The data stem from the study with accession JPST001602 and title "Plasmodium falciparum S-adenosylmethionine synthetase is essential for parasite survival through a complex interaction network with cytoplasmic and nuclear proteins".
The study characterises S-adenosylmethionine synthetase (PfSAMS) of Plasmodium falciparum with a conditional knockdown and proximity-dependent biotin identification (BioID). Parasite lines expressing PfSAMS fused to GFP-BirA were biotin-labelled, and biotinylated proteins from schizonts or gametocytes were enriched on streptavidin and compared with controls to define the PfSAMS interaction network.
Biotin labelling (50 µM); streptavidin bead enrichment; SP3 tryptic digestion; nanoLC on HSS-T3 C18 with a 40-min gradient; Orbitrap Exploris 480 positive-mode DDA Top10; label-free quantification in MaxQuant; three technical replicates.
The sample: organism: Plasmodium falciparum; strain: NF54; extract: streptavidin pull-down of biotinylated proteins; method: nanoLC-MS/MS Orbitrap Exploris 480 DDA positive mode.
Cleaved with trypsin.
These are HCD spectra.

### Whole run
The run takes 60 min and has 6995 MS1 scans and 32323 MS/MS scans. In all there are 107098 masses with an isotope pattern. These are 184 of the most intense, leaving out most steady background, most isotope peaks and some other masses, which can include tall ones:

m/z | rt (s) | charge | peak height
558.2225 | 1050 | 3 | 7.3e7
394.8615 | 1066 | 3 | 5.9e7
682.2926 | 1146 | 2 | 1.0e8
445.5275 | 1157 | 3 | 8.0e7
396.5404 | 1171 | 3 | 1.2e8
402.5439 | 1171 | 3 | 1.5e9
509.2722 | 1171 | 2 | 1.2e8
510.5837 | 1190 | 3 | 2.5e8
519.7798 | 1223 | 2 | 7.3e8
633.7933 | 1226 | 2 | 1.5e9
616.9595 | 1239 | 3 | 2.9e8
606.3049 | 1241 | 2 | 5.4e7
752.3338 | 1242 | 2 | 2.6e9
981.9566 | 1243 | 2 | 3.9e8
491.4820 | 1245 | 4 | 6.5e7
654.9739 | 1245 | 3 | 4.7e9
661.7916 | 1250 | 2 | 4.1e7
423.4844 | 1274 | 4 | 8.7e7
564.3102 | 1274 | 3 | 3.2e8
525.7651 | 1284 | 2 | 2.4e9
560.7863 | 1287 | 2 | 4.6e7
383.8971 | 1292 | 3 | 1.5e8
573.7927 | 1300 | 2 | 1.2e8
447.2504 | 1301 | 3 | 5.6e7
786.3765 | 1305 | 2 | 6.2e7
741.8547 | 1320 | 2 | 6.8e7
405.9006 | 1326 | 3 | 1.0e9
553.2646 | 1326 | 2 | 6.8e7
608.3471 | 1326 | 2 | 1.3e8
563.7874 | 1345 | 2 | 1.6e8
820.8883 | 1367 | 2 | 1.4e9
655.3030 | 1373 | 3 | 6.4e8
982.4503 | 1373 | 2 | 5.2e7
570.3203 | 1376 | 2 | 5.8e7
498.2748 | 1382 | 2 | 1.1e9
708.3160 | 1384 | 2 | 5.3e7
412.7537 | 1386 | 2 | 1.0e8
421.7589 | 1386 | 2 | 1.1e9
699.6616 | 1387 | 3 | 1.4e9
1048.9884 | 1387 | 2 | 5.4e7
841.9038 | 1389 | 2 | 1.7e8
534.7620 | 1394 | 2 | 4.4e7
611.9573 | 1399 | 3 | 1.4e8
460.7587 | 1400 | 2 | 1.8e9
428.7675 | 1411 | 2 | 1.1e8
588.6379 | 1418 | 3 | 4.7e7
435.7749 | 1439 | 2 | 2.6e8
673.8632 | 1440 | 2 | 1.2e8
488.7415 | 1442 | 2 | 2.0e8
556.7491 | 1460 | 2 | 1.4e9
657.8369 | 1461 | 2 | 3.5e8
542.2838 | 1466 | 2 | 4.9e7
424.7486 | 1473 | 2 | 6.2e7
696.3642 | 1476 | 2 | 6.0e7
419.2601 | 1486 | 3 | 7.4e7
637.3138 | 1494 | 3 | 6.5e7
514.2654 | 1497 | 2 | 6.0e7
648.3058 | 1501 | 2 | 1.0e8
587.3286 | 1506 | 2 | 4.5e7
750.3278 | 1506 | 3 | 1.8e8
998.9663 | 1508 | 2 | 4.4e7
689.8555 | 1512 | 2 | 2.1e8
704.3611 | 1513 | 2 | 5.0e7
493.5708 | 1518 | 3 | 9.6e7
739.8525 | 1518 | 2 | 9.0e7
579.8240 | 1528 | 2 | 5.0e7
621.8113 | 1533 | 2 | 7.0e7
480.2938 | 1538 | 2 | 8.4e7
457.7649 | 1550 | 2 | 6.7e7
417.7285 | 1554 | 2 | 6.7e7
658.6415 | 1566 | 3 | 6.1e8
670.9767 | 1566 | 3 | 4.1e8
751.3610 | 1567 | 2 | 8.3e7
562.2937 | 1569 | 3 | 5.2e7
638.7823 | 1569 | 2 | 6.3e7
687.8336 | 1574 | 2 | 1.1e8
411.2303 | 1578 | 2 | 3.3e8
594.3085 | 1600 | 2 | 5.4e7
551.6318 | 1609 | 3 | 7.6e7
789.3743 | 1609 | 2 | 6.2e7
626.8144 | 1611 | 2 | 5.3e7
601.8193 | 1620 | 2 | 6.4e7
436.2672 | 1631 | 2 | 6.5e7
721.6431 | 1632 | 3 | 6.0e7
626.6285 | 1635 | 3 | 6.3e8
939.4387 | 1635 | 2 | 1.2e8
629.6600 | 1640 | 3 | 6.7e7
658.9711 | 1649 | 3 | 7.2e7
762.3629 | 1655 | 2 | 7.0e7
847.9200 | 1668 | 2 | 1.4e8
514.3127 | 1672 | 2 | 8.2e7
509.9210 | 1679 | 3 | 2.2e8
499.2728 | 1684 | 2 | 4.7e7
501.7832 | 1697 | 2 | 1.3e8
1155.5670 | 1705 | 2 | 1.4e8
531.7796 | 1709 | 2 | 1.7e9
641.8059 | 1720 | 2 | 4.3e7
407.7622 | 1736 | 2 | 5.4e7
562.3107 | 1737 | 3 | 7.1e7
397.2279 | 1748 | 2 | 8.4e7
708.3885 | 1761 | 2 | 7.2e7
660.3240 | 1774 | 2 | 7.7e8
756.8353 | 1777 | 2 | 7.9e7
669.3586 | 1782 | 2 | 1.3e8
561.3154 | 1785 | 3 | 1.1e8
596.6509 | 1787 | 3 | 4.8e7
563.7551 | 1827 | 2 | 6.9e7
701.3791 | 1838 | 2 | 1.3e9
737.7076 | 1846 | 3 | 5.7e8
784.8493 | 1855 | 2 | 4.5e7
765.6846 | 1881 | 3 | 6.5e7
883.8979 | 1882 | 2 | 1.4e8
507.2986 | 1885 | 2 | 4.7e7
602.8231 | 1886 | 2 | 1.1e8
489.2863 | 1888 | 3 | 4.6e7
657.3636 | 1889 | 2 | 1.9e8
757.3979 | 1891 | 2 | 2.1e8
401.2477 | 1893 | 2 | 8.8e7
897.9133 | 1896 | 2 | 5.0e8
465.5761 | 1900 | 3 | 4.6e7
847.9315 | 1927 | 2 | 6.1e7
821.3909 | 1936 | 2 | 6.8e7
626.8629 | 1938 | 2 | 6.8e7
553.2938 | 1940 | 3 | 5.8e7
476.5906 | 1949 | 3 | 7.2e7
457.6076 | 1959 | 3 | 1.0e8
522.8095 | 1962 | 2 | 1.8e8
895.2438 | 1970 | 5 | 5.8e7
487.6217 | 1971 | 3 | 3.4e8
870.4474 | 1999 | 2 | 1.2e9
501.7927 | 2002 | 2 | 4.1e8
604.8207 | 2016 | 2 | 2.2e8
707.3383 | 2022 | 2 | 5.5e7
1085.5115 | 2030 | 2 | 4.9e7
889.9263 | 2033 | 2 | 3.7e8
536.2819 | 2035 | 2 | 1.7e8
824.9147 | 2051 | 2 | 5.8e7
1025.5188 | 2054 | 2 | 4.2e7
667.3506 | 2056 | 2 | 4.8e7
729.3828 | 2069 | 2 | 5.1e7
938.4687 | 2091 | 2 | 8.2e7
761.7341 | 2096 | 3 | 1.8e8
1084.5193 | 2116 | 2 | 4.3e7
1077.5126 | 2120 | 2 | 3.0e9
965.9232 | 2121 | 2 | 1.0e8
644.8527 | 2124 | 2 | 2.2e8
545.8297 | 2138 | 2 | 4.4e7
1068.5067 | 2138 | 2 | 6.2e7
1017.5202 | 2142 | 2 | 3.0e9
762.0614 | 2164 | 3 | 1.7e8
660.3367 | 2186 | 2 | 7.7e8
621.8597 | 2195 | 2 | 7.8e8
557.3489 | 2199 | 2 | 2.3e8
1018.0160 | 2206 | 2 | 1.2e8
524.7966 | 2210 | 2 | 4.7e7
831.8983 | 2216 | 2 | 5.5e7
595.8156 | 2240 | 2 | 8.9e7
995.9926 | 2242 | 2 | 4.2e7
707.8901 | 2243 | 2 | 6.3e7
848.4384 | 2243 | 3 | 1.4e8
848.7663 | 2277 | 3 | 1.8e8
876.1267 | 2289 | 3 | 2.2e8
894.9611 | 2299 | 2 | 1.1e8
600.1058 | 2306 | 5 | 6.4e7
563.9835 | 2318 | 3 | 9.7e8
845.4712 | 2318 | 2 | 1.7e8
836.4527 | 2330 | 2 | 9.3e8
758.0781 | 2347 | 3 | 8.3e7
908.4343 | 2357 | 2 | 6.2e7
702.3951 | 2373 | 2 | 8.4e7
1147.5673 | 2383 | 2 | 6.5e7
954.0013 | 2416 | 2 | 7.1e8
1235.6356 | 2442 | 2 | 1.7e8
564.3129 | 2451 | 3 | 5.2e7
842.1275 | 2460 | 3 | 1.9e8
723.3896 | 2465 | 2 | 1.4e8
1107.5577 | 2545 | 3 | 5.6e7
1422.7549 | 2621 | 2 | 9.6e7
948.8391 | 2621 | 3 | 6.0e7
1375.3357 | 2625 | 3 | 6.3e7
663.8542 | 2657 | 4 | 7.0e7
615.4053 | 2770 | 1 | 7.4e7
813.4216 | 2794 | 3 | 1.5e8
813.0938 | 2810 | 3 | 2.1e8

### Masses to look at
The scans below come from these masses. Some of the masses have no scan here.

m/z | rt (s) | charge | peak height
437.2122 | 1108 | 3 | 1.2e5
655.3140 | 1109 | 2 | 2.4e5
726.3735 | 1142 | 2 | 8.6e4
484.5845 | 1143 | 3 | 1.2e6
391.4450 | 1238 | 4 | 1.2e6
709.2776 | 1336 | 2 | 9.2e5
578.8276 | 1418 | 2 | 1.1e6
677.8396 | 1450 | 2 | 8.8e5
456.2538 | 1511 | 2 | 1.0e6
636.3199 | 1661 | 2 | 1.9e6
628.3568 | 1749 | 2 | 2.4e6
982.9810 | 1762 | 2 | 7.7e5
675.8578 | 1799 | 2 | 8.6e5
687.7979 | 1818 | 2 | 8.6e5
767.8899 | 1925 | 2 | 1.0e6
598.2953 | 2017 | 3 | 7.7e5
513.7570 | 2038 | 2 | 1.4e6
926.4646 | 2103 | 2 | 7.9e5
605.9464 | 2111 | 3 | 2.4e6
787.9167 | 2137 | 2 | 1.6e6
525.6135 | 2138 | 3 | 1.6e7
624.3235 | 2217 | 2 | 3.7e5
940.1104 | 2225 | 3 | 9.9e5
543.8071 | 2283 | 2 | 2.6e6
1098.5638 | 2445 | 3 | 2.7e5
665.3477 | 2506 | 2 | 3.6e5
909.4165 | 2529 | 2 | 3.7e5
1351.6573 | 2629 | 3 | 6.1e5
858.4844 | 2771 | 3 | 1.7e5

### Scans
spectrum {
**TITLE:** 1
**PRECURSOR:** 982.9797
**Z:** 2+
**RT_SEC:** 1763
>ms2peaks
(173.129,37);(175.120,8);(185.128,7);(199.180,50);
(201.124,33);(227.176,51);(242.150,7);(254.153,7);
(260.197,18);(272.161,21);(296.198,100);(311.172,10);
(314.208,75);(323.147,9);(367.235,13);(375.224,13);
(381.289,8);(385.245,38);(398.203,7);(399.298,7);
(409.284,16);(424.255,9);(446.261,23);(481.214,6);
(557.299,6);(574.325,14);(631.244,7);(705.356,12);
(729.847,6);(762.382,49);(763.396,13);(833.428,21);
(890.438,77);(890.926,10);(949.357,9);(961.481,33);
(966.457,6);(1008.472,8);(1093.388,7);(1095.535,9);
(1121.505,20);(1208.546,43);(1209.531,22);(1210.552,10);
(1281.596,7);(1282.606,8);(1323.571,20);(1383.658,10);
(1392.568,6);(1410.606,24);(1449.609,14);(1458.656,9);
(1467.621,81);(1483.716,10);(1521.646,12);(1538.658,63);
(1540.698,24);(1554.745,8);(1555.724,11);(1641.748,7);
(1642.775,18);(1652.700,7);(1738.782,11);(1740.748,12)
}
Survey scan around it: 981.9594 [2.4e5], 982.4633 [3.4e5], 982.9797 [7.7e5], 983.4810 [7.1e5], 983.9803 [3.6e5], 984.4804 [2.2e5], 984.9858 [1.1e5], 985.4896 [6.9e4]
Top candidate: ILSIAGSDSC[+57.0215]AGAGMQADLK, confident
Interpreted peaks: {"260.197": "y2", "375.224": "y3", "446.261": "y4", "574.325": "y5", "705.356": "y6", "762.382": "y7", "833.428": "y8", "890.438": "y9", "961.481": "y10", "1121.505": "y11", "1208.546": "y12", "1323.571": "y13", "1410.606": "y14", "1467.621": "y15", "1538.658": "y16", "1738.782": "y18", "227.176": "b2", "314.208": "b3", "557.299": "y5-NH3", "1392.568": "y14-H2O", "1449.609": "y15-H2O", "1521.646": "y16-NH3", "296.198": "b3-H2O", "409.284": "b4-H2O", "199.180": "a2", "173.129": "internal LS-CO", "185.128": "internal IA", "201.124": "internal LS", "242.150": "internal IAG", "254.153": "internal SIA-H2O", "272.161": "internal SIA", "385.245": "internal LSIA"}

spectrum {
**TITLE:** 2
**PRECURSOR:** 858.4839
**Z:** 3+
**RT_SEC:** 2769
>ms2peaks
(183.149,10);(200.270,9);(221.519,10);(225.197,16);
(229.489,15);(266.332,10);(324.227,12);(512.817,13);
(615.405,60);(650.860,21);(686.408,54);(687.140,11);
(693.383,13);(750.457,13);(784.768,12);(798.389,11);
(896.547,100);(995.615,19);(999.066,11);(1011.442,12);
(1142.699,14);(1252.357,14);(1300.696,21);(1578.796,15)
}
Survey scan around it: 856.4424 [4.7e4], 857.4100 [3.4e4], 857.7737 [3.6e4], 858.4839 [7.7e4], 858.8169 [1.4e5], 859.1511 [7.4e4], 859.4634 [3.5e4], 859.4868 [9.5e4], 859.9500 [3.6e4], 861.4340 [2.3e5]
Top candidate: YIVKPLNLTEEMFVPIPSELLK, tentative
Interpreted peaks: {"686.408": "y6", "896.547": "y8", "995.615": "y9", "650.860": "b11++", "512.817": "b9-H2O++"}

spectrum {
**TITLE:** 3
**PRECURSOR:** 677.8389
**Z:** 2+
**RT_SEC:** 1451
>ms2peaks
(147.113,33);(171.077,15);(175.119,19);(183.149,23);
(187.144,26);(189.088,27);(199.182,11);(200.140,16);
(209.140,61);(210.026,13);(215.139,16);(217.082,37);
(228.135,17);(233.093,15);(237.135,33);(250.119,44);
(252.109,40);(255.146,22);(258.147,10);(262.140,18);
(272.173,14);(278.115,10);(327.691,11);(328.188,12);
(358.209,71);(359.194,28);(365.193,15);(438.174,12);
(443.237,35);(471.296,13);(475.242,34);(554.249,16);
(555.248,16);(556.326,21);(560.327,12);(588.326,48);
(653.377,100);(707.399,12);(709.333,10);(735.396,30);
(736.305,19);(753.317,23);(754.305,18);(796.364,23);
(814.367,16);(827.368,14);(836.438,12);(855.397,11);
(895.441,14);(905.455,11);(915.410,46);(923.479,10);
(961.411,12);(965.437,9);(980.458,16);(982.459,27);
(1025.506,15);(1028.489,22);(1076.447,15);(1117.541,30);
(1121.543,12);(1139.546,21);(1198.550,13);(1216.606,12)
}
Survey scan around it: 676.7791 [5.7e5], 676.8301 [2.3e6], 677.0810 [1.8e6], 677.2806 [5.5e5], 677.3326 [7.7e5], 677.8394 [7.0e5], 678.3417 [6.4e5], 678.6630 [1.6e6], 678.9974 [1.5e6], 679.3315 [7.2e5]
Top candidate: SEINNYYLPNK, fairly confident
Interpreted peaks: {"147.113": "y1", "358.209": "y3", "471.296": "y4", "1025.506": "y8", "217.082": "b2", "189.088": "a2"}
Looks chimeric with: RGNFLFTSESVNEGHPDK/3 at m/z 678.66, with y2 262.140, y3 359.194, b4 475.242, b5 588.326, b6 735.396, y7 796.364, b7 836.438, b8 923.479, y9 982.459, b10 1139.546

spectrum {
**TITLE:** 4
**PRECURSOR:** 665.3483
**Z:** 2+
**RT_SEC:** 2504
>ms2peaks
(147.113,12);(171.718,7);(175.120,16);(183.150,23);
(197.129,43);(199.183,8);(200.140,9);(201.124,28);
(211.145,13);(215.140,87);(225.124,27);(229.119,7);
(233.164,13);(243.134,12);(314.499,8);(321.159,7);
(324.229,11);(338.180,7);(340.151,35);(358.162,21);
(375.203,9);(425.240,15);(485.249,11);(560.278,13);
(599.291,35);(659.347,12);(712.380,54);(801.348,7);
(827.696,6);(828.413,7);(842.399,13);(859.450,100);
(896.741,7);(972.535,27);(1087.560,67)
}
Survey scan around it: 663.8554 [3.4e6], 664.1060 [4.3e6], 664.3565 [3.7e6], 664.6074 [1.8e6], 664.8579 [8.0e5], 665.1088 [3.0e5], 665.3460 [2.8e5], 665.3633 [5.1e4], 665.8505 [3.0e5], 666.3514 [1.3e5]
Top candidate: EIDIFLNFYR, confident
Interpreted peaks: {"175.120": "y1", "338.180": "y2", "485.249": "y3", "599.291": "y4", "712.380": "y5", "859.450": "y6", "972.535": "y7", "1087.560": "y8", "243.134": "b2", "358.162": "b3", "321.159": "y2-NH3", "225.124": "b2-H2O", "340.151": "b3-H2O", "828.413": "b7-NH3", "215.140": "a2", "201.124": "internal ID-CO", "229.119": "internal ID", "375.203": "internal FLN"}

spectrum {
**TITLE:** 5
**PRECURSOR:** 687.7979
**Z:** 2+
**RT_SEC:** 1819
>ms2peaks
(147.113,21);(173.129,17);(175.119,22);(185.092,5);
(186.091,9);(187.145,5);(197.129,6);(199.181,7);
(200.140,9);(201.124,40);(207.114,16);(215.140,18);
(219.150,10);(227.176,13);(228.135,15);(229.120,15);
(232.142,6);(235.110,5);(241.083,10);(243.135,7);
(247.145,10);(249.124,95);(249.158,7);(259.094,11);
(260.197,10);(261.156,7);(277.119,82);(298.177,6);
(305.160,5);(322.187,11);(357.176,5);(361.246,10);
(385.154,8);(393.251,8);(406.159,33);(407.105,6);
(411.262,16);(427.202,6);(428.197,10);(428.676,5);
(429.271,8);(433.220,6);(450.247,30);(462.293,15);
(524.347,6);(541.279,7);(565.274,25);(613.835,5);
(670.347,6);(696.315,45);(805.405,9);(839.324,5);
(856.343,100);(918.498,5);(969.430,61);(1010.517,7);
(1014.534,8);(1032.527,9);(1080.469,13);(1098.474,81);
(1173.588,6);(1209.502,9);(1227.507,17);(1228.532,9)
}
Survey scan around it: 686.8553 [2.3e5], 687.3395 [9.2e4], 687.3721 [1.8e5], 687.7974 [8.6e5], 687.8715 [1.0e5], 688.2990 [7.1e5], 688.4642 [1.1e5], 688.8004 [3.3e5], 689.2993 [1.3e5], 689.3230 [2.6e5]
Top candidate: FEELC[+57.0215]MDQFR, confident
Interpreted peaks: {"175.119": "y1", "322.187": "y2", "450.247": "y3", "565.274": "y4", "696.315": "y5", "856.343": "y6", "428.676": "y6++", "969.430": "y7", "1098.474": "y8", "1227.507": "y9", "277.119": "b2", "406.159": "b3", "305.160": "y2-NH3", "433.220": "y3-NH3", "839.324": "y6-NH3", "1080.469": "y8-H2O", "1209.502": "y9-H2O", "249.124": "a2", "215.140": "internal EL-CO", "241.083": "internal EE-H2O", "243.135": "internal EL", "259.094": "internal EE", "407.105": "internal C[+57.0215]MD"}

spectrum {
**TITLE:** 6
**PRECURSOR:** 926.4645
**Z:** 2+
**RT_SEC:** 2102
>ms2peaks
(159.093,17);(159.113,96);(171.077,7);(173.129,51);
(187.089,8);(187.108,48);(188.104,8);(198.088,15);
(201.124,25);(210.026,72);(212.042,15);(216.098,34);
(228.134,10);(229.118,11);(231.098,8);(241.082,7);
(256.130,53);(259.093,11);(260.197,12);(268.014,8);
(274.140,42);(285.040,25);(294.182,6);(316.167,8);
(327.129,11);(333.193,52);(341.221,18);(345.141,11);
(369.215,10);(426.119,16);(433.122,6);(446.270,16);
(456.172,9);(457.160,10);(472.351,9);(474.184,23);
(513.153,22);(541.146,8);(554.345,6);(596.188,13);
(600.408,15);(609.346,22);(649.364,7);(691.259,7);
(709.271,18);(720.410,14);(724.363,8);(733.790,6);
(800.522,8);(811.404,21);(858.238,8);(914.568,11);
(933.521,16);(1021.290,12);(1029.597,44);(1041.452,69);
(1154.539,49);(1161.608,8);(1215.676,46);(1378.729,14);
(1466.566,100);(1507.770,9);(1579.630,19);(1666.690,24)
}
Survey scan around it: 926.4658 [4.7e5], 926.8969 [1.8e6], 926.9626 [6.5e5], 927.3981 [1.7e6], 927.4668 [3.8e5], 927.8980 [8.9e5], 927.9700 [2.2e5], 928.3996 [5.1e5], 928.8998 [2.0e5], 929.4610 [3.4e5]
Top candidate: NTEEYWNNTVQLVLK isolated at M+1, fairly confident
Interpreted peaks: {"260.197": "y2", "472.351": "y4", "600.408": "y5", "800.522": "y7", "914.568": "y8", "216.098": "b2", "345.141": "b3", "474.184": "b4", "198.088": "b2-H2O", "327.129": "b3-H2O", "456.172": "b4-H2O", "457.160": "b4-NH3", "188.104": "a2", "159.093": "imm(W)"}

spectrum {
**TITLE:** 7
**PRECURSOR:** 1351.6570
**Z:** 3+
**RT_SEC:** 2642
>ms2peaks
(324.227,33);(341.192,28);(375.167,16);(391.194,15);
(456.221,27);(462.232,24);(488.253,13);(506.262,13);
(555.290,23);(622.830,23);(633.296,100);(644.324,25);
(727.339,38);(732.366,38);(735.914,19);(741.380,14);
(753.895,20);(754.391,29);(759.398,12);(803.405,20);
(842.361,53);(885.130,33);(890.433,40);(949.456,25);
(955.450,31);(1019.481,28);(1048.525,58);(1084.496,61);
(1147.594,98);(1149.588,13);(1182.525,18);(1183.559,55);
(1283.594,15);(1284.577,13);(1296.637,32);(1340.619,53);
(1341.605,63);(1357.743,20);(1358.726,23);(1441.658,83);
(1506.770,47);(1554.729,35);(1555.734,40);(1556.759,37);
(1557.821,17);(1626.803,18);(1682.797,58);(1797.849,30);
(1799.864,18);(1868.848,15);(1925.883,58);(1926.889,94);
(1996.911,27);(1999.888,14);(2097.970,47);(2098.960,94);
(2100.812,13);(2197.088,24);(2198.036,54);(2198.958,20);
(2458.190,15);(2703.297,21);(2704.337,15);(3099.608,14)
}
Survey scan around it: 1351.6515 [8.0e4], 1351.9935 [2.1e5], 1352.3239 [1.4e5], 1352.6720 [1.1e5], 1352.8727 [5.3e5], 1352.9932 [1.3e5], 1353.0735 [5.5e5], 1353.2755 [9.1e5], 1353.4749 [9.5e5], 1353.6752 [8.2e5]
Top candidate: no confident match

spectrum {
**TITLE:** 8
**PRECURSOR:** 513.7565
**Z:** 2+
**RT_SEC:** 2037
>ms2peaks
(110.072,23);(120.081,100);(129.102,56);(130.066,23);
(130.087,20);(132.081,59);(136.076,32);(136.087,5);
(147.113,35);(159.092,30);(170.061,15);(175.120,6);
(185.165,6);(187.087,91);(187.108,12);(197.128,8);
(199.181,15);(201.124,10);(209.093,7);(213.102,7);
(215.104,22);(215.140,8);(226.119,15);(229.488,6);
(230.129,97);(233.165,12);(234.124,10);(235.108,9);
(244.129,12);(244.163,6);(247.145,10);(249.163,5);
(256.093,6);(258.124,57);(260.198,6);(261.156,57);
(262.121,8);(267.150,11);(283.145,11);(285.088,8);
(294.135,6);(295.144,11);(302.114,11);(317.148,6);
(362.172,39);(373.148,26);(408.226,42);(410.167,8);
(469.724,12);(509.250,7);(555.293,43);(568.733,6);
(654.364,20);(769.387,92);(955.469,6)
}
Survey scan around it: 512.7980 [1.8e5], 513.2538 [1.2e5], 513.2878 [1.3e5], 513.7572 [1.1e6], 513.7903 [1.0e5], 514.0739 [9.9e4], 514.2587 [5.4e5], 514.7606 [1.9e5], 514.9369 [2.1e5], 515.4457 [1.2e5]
Top candidate: AWDVFFNK, confident
Interpreted peaks: {"147.113": "y1", "261.156": "y2", "408.226": "y3", "555.293": "y4", "654.364": "y5", "769.387": "y6", "955.469": "y7", "258.124": "b2", "373.148": "b3", "129.102": "y1-H2O", "130.087": "y1-NH3", "244.129": "y2-NH3", "469.724": "y7-NH3++", "230.129": "a2", "187.108": "internal DV-CO", "215.104": "internal DV", "234.124": "internal FN-CO", "247.145": "internal VF", "262.121": "internal FN", "267.150": "internal FF-CO", "295.144": "internal FF", "302.114": "internal WD", "362.172": "internal DVF", "120.081": "imm(F)", "159.092": "imm(W)"}

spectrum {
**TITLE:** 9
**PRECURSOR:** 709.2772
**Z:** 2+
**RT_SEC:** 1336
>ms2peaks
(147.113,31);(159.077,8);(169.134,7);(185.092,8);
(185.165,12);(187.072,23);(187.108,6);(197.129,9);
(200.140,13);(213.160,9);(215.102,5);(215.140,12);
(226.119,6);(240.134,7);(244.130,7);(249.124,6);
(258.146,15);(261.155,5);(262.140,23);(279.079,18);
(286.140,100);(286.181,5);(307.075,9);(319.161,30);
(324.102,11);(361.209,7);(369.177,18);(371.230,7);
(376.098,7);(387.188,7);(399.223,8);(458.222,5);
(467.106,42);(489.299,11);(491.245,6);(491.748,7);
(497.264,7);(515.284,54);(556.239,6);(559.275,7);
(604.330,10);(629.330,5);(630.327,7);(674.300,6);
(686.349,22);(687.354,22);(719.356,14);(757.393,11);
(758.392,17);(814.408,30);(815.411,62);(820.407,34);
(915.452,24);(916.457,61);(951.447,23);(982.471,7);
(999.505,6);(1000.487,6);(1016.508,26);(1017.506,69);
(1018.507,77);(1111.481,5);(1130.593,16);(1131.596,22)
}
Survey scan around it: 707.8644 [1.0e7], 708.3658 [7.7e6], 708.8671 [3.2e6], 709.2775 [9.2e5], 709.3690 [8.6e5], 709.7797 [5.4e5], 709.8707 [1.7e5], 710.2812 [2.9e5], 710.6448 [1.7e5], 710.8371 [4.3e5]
Top candidate: C[+39.9949]YC[+57.0215]MTDDKVDK, leaning
Interpreted peaks: {"147.113": "y1", "262.140": "y2", "361.209": "y3", "489.299": "y4", "604.330": "y5", "719.356": "y6", "820.407": "y7", "951.447": "y8", "1111.481": "y9", "556.239": "y9++", "307.075": "b2", "467.106": "b3", "244.130": "y2-H2O", "279.079": "a2", "458.222": "internal DDKV"}

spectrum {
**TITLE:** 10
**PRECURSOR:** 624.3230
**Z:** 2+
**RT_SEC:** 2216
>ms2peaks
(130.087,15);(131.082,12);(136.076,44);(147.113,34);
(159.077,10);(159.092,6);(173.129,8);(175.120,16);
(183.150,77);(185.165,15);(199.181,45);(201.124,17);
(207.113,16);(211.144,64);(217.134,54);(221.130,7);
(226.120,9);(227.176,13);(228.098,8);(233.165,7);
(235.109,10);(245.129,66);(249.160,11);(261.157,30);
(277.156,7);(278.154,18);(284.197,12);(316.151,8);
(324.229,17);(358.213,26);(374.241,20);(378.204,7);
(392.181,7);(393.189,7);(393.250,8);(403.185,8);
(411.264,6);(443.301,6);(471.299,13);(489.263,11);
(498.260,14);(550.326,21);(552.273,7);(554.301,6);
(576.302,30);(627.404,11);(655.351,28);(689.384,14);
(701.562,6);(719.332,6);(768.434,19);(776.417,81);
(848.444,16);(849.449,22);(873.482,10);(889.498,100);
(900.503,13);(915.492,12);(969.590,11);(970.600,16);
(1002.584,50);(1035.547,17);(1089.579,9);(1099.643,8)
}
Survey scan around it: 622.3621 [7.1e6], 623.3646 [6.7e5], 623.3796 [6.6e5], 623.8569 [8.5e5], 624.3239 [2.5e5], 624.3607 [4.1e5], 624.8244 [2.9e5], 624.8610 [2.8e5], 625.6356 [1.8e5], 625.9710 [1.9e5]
Top candidate: GTSSFITYLMK, confident
Interpreted peaks: {"147.113": "y1", "278.154": "y2", "554.301": "y4", "655.351": "y5", "768.434": "y6", "915.492": "y7", "1089.579": "y9", "159.077": "b2", "130.087": "y1-NH3", "228.098": "b3-H2O", "131.082": "a2", "136.076": "imm(Y)"}

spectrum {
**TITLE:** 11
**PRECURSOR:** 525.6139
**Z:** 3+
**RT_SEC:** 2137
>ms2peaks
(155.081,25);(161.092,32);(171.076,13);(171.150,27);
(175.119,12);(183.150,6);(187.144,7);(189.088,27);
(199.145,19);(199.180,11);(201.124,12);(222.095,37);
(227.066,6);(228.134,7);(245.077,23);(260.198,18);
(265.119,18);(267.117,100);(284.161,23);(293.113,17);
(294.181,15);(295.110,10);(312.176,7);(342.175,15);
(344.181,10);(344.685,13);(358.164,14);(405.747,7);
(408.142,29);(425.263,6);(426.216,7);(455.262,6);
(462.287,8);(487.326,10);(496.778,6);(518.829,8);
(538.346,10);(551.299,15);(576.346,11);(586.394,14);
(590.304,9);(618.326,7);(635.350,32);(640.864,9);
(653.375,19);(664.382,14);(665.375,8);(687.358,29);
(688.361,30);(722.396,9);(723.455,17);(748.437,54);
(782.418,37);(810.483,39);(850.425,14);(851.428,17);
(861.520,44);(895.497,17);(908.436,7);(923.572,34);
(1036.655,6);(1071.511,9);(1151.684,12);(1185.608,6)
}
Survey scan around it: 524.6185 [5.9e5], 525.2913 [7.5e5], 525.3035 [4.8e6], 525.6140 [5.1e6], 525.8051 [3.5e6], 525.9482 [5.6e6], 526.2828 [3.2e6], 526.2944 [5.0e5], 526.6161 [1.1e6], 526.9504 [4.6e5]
Top candidate: MYEDILSHVNILK, confident
Interpreted peaks: {"260.198": "y2", "187.144": "y3++", "487.326": "y4", "586.394": "y5", "723.455": "y6", "810.483": "y7", "405.747": "y7++", "923.572": "y8", "462.287": "y8++", "1036.655": "y9", "518.829": "y9++", "1151.684": "y10", "576.346": "y10++", "640.864": "y11++", "722.396": "y12++", "295.110": "b2", "267.117": "a2", "358.164": "internal EDI", "408.142": "internal YED"}

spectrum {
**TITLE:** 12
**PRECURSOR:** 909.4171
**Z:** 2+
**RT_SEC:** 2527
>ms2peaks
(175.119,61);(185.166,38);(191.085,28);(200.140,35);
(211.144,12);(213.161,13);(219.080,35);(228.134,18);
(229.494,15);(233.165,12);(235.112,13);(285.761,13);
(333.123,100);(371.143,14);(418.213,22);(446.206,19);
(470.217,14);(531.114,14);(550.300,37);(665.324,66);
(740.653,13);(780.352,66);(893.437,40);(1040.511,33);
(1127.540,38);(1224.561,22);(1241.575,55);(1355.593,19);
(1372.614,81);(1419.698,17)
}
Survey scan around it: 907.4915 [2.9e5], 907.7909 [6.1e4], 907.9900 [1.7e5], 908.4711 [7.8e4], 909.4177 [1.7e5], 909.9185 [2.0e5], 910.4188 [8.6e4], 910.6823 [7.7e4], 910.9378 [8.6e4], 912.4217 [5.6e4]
Top candidate: SMNIMNSFIN[+0.9840]DIFDR, confident
Interpreted peaks: {"175.119": "y1", "550.300": "y4", "665.324": "y5", "780.352": "y6", "893.437": "y7", "1040.511": "y8", "1127.540": "y9", "1241.575": "y10", "1372.614": "y11", "219.080": "b2", "333.123": "b3", "446.206": "b4", "1224.561": "y10-NH3", "1355.593": "y11-NH3", "191.085": "a2", "418.213": "a4", "200.140": "internal NI-CO", "228.134": "internal NI"}

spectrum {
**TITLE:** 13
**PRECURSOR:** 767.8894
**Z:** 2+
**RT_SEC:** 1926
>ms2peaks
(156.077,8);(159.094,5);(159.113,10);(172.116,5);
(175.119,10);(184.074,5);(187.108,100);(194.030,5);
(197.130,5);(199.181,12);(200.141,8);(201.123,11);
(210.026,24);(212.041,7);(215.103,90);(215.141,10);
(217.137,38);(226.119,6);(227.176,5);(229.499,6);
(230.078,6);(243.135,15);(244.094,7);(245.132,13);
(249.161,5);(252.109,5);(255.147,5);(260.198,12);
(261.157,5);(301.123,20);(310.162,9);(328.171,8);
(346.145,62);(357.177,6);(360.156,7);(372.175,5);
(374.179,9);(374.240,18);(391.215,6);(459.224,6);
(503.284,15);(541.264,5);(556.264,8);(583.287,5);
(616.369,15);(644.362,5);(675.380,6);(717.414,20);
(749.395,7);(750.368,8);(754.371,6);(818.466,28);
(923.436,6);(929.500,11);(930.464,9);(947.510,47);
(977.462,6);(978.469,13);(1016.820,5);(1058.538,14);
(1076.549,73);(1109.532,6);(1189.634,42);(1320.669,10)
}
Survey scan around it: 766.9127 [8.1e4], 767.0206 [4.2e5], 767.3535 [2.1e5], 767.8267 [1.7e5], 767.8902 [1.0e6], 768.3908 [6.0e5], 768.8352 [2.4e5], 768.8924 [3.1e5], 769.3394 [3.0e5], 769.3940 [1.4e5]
Top candidate: DVMLEETTLENIK, confident
Interpreted peaks: {"260.198": "y2", "374.240": "y3", "503.284": "y4", "616.369": "y5", "717.414": "y6", "818.466": "y7", "947.510": "y8", "1076.549": "y9", "1189.634": "y10", "1320.669": "y11", "215.103": "b2", "346.145": "b3", "459.224": "b4", "929.500": "y8-H2O", "1058.538": "y9-H2O", "187.108": "a2", "197.130": "internal TL-H2O", "215.141": "internal TL", "217.137": "internal ML-CO", "243.135": "internal LE", "244.094": "internal EN", "245.132": "internal ML", "357.177": "internal LEN", "372.175": "internal LEE"}

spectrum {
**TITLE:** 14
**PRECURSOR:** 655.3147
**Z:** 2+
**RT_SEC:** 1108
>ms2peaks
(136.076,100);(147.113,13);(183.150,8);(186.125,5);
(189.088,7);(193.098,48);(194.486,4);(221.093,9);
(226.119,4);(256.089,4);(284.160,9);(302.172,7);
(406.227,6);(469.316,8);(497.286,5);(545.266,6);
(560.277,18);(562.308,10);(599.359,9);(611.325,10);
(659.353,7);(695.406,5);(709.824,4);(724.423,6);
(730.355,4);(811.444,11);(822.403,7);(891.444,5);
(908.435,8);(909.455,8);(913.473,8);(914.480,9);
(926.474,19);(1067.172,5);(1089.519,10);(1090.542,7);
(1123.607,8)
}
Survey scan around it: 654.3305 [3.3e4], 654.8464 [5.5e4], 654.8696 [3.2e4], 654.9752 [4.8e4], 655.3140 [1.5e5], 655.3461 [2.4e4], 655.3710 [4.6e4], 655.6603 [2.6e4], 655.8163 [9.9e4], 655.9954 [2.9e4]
Top candidate: GYYDSINHNVK, confident
Interpreted peaks: {"147.113": "y1", "497.286": "y4", "611.325": "y5", "724.423": "y6", "811.444": "y7", "406.227": "y7++", "926.474": "y8", "1089.519": "y9", "545.266": "y9++", "221.093": "b2", "909.455": "y8-NH3", "193.098": "a2", "136.076": "imm(Y)"}

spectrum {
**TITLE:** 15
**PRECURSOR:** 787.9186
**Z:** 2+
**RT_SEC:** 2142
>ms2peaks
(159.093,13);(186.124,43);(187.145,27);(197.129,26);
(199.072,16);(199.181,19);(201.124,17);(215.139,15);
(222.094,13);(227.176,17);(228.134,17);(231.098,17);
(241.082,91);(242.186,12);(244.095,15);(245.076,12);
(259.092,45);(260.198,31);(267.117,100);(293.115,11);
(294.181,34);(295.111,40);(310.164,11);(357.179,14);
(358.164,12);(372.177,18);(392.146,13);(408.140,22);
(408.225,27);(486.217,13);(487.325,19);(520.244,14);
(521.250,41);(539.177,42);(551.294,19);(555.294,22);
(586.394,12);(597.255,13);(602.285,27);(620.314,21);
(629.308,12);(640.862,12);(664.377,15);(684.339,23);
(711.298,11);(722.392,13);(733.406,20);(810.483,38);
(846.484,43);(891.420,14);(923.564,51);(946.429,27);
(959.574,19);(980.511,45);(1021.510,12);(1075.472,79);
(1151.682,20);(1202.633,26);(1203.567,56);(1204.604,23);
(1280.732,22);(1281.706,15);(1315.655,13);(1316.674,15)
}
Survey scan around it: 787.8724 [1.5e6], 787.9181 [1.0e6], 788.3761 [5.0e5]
The same neutral mass as scan 11, at another charge and at about the same time. The peaks in common include scan 11's y2, y4, y5, y7, y8, y10, y11++ and y12++.
Top candidate: MYEDILSHVNILK, confident
Interpreted peaks: {"260.198": "y2", "487.325": "y4", "586.394": "y5", "810.483": "y7", "923.564": "y8", "1151.682": "y10", "1280.732": "y11", "640.862": "y11++", "722.392": "y12++", "295.111": "b2", "539.177": "b4", "1315.655": "b11", "242.186": "y2-H2O", "486.217": "b8-H2O++", "267.117": "a2", "358.164": "internal EDI", "408.140": "internal YED"}

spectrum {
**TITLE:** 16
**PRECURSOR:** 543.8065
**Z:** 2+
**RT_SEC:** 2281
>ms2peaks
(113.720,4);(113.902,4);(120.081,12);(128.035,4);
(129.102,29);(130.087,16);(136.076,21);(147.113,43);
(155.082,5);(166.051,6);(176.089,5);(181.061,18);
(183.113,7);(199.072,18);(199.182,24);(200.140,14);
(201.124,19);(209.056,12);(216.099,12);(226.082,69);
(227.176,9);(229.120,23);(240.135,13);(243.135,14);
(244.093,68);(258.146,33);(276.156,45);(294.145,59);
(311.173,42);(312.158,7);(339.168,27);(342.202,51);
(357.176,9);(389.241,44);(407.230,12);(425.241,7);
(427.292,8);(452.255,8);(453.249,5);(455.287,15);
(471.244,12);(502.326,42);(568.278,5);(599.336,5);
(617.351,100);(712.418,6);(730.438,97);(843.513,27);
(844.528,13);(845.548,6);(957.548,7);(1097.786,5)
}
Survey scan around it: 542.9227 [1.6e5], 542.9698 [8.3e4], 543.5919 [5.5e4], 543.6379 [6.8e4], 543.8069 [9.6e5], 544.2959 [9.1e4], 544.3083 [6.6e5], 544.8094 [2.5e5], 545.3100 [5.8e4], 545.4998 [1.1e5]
Top candidate: ENILDILEK, confident
Interpreted peaks: {"147.113": "y1", "276.156": "y2", "389.241": "y3", "502.326": "y4", "617.351": "y5", "730.438": "y6", "843.513": "y7", "957.548": "y8", "244.093": "b2", "357.176": "b3", "129.102": "y1-H2O", "130.087": "y1-NH3", "258.146": "y2-H2O", "599.336": "y5-H2O", "712.418": "y6-H2O", "226.082": "b2-H2O", "339.168": "b3-H2O", "452.255": "b4-H2O", "216.099": "a2", "199.182": "internal IL-CO", "201.124": "internal LD-CO", "227.176": "internal IL", "229.120": "internal LD", "243.135": "internal LE", "342.202": "internal ILD", "455.287": "internal ILDI", "471.244": "internal DILE"}

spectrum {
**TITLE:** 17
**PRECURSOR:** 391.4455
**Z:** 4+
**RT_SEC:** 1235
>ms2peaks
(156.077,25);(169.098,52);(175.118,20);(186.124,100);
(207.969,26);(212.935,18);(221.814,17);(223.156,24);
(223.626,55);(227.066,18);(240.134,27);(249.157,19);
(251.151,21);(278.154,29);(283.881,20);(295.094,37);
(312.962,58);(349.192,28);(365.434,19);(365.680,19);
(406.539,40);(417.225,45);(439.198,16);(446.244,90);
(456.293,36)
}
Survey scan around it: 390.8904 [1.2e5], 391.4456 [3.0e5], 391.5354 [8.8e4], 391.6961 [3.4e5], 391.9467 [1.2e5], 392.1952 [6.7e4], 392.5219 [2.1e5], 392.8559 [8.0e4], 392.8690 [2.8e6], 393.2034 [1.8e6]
Top candidate: NVDQC[+57.0215]IHIHPAMK, fairly confident
Interpreted peaks: {"278.154": "y2", "349.192": "y3", "446.244": "y4", "223.626": "y4++", "417.225": "y7++", "439.198": "b4-H2O", "186.124": "a2", "169.098": "internal PA", "223.156": "internal IH-CO", "251.151": "internal IH"}

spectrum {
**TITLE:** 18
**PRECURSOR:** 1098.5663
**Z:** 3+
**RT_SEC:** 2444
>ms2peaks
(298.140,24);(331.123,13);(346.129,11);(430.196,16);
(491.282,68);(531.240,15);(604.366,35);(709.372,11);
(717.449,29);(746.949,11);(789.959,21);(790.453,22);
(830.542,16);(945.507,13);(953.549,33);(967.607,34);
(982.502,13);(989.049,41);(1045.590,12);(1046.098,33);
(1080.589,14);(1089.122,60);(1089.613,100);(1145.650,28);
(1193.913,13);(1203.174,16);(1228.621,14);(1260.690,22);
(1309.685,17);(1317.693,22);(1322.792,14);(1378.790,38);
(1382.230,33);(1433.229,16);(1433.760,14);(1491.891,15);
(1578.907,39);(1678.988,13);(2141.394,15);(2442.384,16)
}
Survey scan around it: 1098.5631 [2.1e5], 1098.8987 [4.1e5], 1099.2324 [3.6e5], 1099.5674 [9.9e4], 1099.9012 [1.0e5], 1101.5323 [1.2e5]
Top candidate: VSENTEDNDISLANNVSLGK[+226.0776]HLLIGSSLK, fairly confident
Interpreted peaks: {"491.282": "y5", "604.366": "y6", "717.449": "y7", "830.542": "y8", "967.607": "y9", "1378.790": "y11", "1491.891": "y12", "1578.907": "y13", "789.959": "y13++", "953.549": "y16++", "989.049": "y17++", "1045.590": "y18++", "1089.122": "y19++", "1145.650": "y20++", "1203.174": "y21++", "1317.693": "y23++", "1382.230": "y24++", "430.196": "b4", "531.240": "b5", "1080.589": "y19-NH3++", "298.140": "b3-H2O", "331.123": "internal SEN", "790.453": "y13++ iso1"}

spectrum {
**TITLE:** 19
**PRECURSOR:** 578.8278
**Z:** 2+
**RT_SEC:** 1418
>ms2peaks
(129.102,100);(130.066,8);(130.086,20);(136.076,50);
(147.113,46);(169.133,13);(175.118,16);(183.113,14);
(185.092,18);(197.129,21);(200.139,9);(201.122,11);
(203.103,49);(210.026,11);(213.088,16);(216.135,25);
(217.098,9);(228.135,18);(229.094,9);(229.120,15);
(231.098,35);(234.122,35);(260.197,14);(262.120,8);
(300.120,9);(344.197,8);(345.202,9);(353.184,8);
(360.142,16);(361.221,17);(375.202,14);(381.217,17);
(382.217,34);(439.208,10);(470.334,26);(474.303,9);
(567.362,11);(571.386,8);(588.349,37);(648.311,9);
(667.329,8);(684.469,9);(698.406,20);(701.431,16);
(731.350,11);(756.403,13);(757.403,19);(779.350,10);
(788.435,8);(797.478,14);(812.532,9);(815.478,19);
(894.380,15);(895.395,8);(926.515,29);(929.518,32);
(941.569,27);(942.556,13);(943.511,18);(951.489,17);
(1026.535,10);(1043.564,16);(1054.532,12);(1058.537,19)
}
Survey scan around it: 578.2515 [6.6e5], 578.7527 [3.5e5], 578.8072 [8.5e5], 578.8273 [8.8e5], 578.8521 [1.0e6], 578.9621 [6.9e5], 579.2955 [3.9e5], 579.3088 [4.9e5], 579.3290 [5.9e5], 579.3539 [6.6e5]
Top candidate: INNNINISVR, confident
Interpreted peaks: {"175.118": "y1", "361.221": "y3", "474.303": "y4", "588.349": "y5", "701.431": "y6", "815.478": "y7", "929.518": "y8", "1043.564": "y9", "228.135": "b2", "344.197": "y3-NH3", "1026.535": "y9-NH3", "200.139": "a2"}
Looks chimeric with: TEEVMGHILK/2 at m/z 578.81, with y1 147.113, b2 231.098, y2 260.197, b3 360.142, y5 567.362, y6 698.406, y8 926.515

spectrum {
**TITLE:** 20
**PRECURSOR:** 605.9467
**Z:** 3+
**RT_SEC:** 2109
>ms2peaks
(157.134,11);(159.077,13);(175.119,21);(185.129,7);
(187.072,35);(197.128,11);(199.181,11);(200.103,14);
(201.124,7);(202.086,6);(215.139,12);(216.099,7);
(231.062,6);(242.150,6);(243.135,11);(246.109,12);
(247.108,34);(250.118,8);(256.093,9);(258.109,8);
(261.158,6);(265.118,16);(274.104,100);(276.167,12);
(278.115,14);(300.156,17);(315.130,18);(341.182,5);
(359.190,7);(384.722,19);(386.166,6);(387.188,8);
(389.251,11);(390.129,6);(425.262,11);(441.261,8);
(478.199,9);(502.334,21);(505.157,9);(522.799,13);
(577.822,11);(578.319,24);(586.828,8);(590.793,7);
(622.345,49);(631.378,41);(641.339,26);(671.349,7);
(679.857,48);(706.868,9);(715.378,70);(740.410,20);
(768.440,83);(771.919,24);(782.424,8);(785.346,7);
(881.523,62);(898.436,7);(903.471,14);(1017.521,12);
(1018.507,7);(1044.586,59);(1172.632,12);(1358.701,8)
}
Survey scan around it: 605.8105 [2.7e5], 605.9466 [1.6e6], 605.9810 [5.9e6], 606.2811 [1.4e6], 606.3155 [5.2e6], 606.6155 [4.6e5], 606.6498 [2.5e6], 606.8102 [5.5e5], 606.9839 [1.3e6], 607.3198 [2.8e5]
Top candidate: EYDDLYNYVTDHLR, fairly confident
Interpreted peaks: {"175.119": "y1", "425.262": "y3", "641.339": "y5", "740.410": "y6", "903.471": "y7", "1017.521": "y8", "590.793": "y9++", "390.129": "b3-H2O", "505.157": "b4-H2O", "265.118": "a2"}

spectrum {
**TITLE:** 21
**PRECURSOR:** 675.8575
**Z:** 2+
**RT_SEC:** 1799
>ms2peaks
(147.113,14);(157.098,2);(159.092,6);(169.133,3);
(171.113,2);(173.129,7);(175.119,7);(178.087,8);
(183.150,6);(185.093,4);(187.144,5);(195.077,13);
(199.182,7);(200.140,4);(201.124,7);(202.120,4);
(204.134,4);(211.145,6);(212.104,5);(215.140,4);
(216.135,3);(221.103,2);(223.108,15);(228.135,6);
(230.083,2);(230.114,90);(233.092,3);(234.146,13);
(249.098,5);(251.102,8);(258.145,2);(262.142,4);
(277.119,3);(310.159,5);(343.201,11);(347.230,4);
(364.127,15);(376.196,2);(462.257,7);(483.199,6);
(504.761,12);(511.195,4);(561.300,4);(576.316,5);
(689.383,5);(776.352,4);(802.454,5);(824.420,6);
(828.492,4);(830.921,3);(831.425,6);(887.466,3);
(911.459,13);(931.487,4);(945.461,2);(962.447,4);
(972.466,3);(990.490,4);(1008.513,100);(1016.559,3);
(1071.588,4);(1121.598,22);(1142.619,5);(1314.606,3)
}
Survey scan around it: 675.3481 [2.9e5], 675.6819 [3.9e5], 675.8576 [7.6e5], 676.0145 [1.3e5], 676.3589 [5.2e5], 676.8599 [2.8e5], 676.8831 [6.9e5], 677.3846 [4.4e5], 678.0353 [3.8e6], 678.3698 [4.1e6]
Top candidate: TQLPSFTSLSNR, confident
Interpreted peaks: {"175.119": "y1", "376.196": "y3", "576.316": "y5", "824.420": "y7", "911.459": "y8", "1008.513": "y9", "504.761": "y9++", "1121.598": "y10", "561.300": "y10++", "230.114": "b2", "343.201": "b3", "990.490": "y9-H2O", "212.104": "b2-H2O", "202.120": "a2", "157.098": "internal PS-CO", "173.129": "internal SL-CO", "183.150": "internal LP-CO", "185.093": "internal PS", "201.124": "internal SL", "211.145": "internal LP"}
Looks chimeric with: YSLGSQEDKDVLNIDISK/3 at m/z 675.35, with y1 147.113, y2 234.146, b2 251.102, y3 347.230, y4 462.257, y6 689.383, y9 1016.559

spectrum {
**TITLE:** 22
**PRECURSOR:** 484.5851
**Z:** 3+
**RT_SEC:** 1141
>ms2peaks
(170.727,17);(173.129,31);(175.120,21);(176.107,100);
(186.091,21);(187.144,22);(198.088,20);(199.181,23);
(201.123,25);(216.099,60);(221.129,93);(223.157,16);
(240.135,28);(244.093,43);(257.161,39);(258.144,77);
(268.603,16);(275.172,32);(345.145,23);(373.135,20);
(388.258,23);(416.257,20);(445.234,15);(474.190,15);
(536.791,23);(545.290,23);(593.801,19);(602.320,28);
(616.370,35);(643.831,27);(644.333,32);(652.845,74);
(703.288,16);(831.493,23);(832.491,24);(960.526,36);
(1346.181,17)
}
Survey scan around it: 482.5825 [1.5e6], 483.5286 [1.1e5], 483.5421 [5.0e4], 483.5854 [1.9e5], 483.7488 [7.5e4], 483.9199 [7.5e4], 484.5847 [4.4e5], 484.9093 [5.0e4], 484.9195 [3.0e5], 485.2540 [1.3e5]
Top candidate: FTNEESKDLIQK, confident
Interpreted peaks: {"275.172": "y2", "388.258": "y3", "616.370": "y5", "831.493": "y7", "416.257": "y7++", "960.526": "y8", "545.290": "y9++", "602.320": "y10++", "652.845": "y11++", "257.161": "y2-H2O", "258.144": "y2-NH3", "536.791": "y9-NH3++", "593.801": "y10-NH3++", "643.831": "y11-H2O++", "644.333": "y11-NH3++", "474.190": "b4-H2O", "221.129": "a2", "198.088": "internal TN-H2O", "216.099": "internal TN", "244.093": "internal NE", "373.135": "internal NEE", "832.491": "y7 iso1"}

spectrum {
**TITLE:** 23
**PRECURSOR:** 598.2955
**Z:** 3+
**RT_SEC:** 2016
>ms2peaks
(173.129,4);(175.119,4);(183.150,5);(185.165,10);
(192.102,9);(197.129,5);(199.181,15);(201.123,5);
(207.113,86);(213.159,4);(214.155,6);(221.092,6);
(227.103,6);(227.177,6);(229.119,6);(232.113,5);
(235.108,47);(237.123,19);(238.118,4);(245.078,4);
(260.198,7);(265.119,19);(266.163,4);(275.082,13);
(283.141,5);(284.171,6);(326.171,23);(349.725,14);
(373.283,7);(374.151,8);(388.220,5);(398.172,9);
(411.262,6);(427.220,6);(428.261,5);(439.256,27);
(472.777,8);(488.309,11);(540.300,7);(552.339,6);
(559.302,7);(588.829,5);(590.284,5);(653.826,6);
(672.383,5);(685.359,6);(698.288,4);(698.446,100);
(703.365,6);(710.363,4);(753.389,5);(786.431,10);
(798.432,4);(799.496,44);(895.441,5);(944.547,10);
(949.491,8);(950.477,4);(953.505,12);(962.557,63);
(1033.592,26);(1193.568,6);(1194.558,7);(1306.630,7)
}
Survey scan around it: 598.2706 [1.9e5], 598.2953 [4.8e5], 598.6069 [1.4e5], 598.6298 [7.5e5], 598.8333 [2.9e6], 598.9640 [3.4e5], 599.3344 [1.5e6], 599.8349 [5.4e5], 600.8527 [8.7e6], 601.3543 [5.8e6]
Top candidate: NC[+57.0215]VILDEYNLFQHK, fairly confident
Interpreted peaks: {"284.171": "y2", "559.302": "y4", "672.383": "y5", "786.431": "y6", "949.491": "y7", "1193.568": "y9", "1306.630": "y10", "653.826": "y10++", "710.363": "y11++", "275.082": "b2", "374.151": "b3", "266.163": "y2-H2O"}

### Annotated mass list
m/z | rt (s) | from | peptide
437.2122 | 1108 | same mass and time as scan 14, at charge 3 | GYYDSINHNVK
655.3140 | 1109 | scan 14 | GYYDSINHNVK
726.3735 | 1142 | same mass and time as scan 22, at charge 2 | FTNEESKDLIQK
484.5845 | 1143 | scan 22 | FTNEESKDLIQK
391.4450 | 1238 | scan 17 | NVDQC[+57.0215]IHIHPAMK
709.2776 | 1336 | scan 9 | C[+39.9949]YC[+57.0215]MTDDKVDK (uncertain)
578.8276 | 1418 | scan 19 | INNNINISVR
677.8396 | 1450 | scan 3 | SEINNYYLPNK
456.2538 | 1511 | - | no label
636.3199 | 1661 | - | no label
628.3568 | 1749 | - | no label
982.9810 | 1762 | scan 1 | ILSIAGSDSC[+57.0215]AGAGMQADLK
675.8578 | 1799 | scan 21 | TQLPSFTSLSNR
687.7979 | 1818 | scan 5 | FEELC[+57.0215]MDQFR
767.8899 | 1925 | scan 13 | DVMLEETTLENIK
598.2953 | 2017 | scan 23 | NC[+57.0215]VILDEYNLFQHK
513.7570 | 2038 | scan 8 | AWDVFFNK
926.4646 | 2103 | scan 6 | NTEEYWNNTVQLVLK isolated at M+1
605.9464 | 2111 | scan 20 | EYDDLYNYVTDHLR
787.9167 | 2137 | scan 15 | MYEDILSHVNILK
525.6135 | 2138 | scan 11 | MYEDILSHVNILK
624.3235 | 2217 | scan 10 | GTSSFITYLMK
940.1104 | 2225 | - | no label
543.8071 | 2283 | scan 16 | ENILDILEK
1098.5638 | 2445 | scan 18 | VSENTEDNDISLANNVSLGK[+226.0776]HLLIGSSLK
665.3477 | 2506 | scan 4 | EIDIFLNFYR
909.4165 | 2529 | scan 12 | SMNIMNSFIN[+0.9840]DIFDR
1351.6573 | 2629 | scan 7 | no label
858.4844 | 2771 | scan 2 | YIVKPLNLTEEMFVPIPSELLK (uncertain)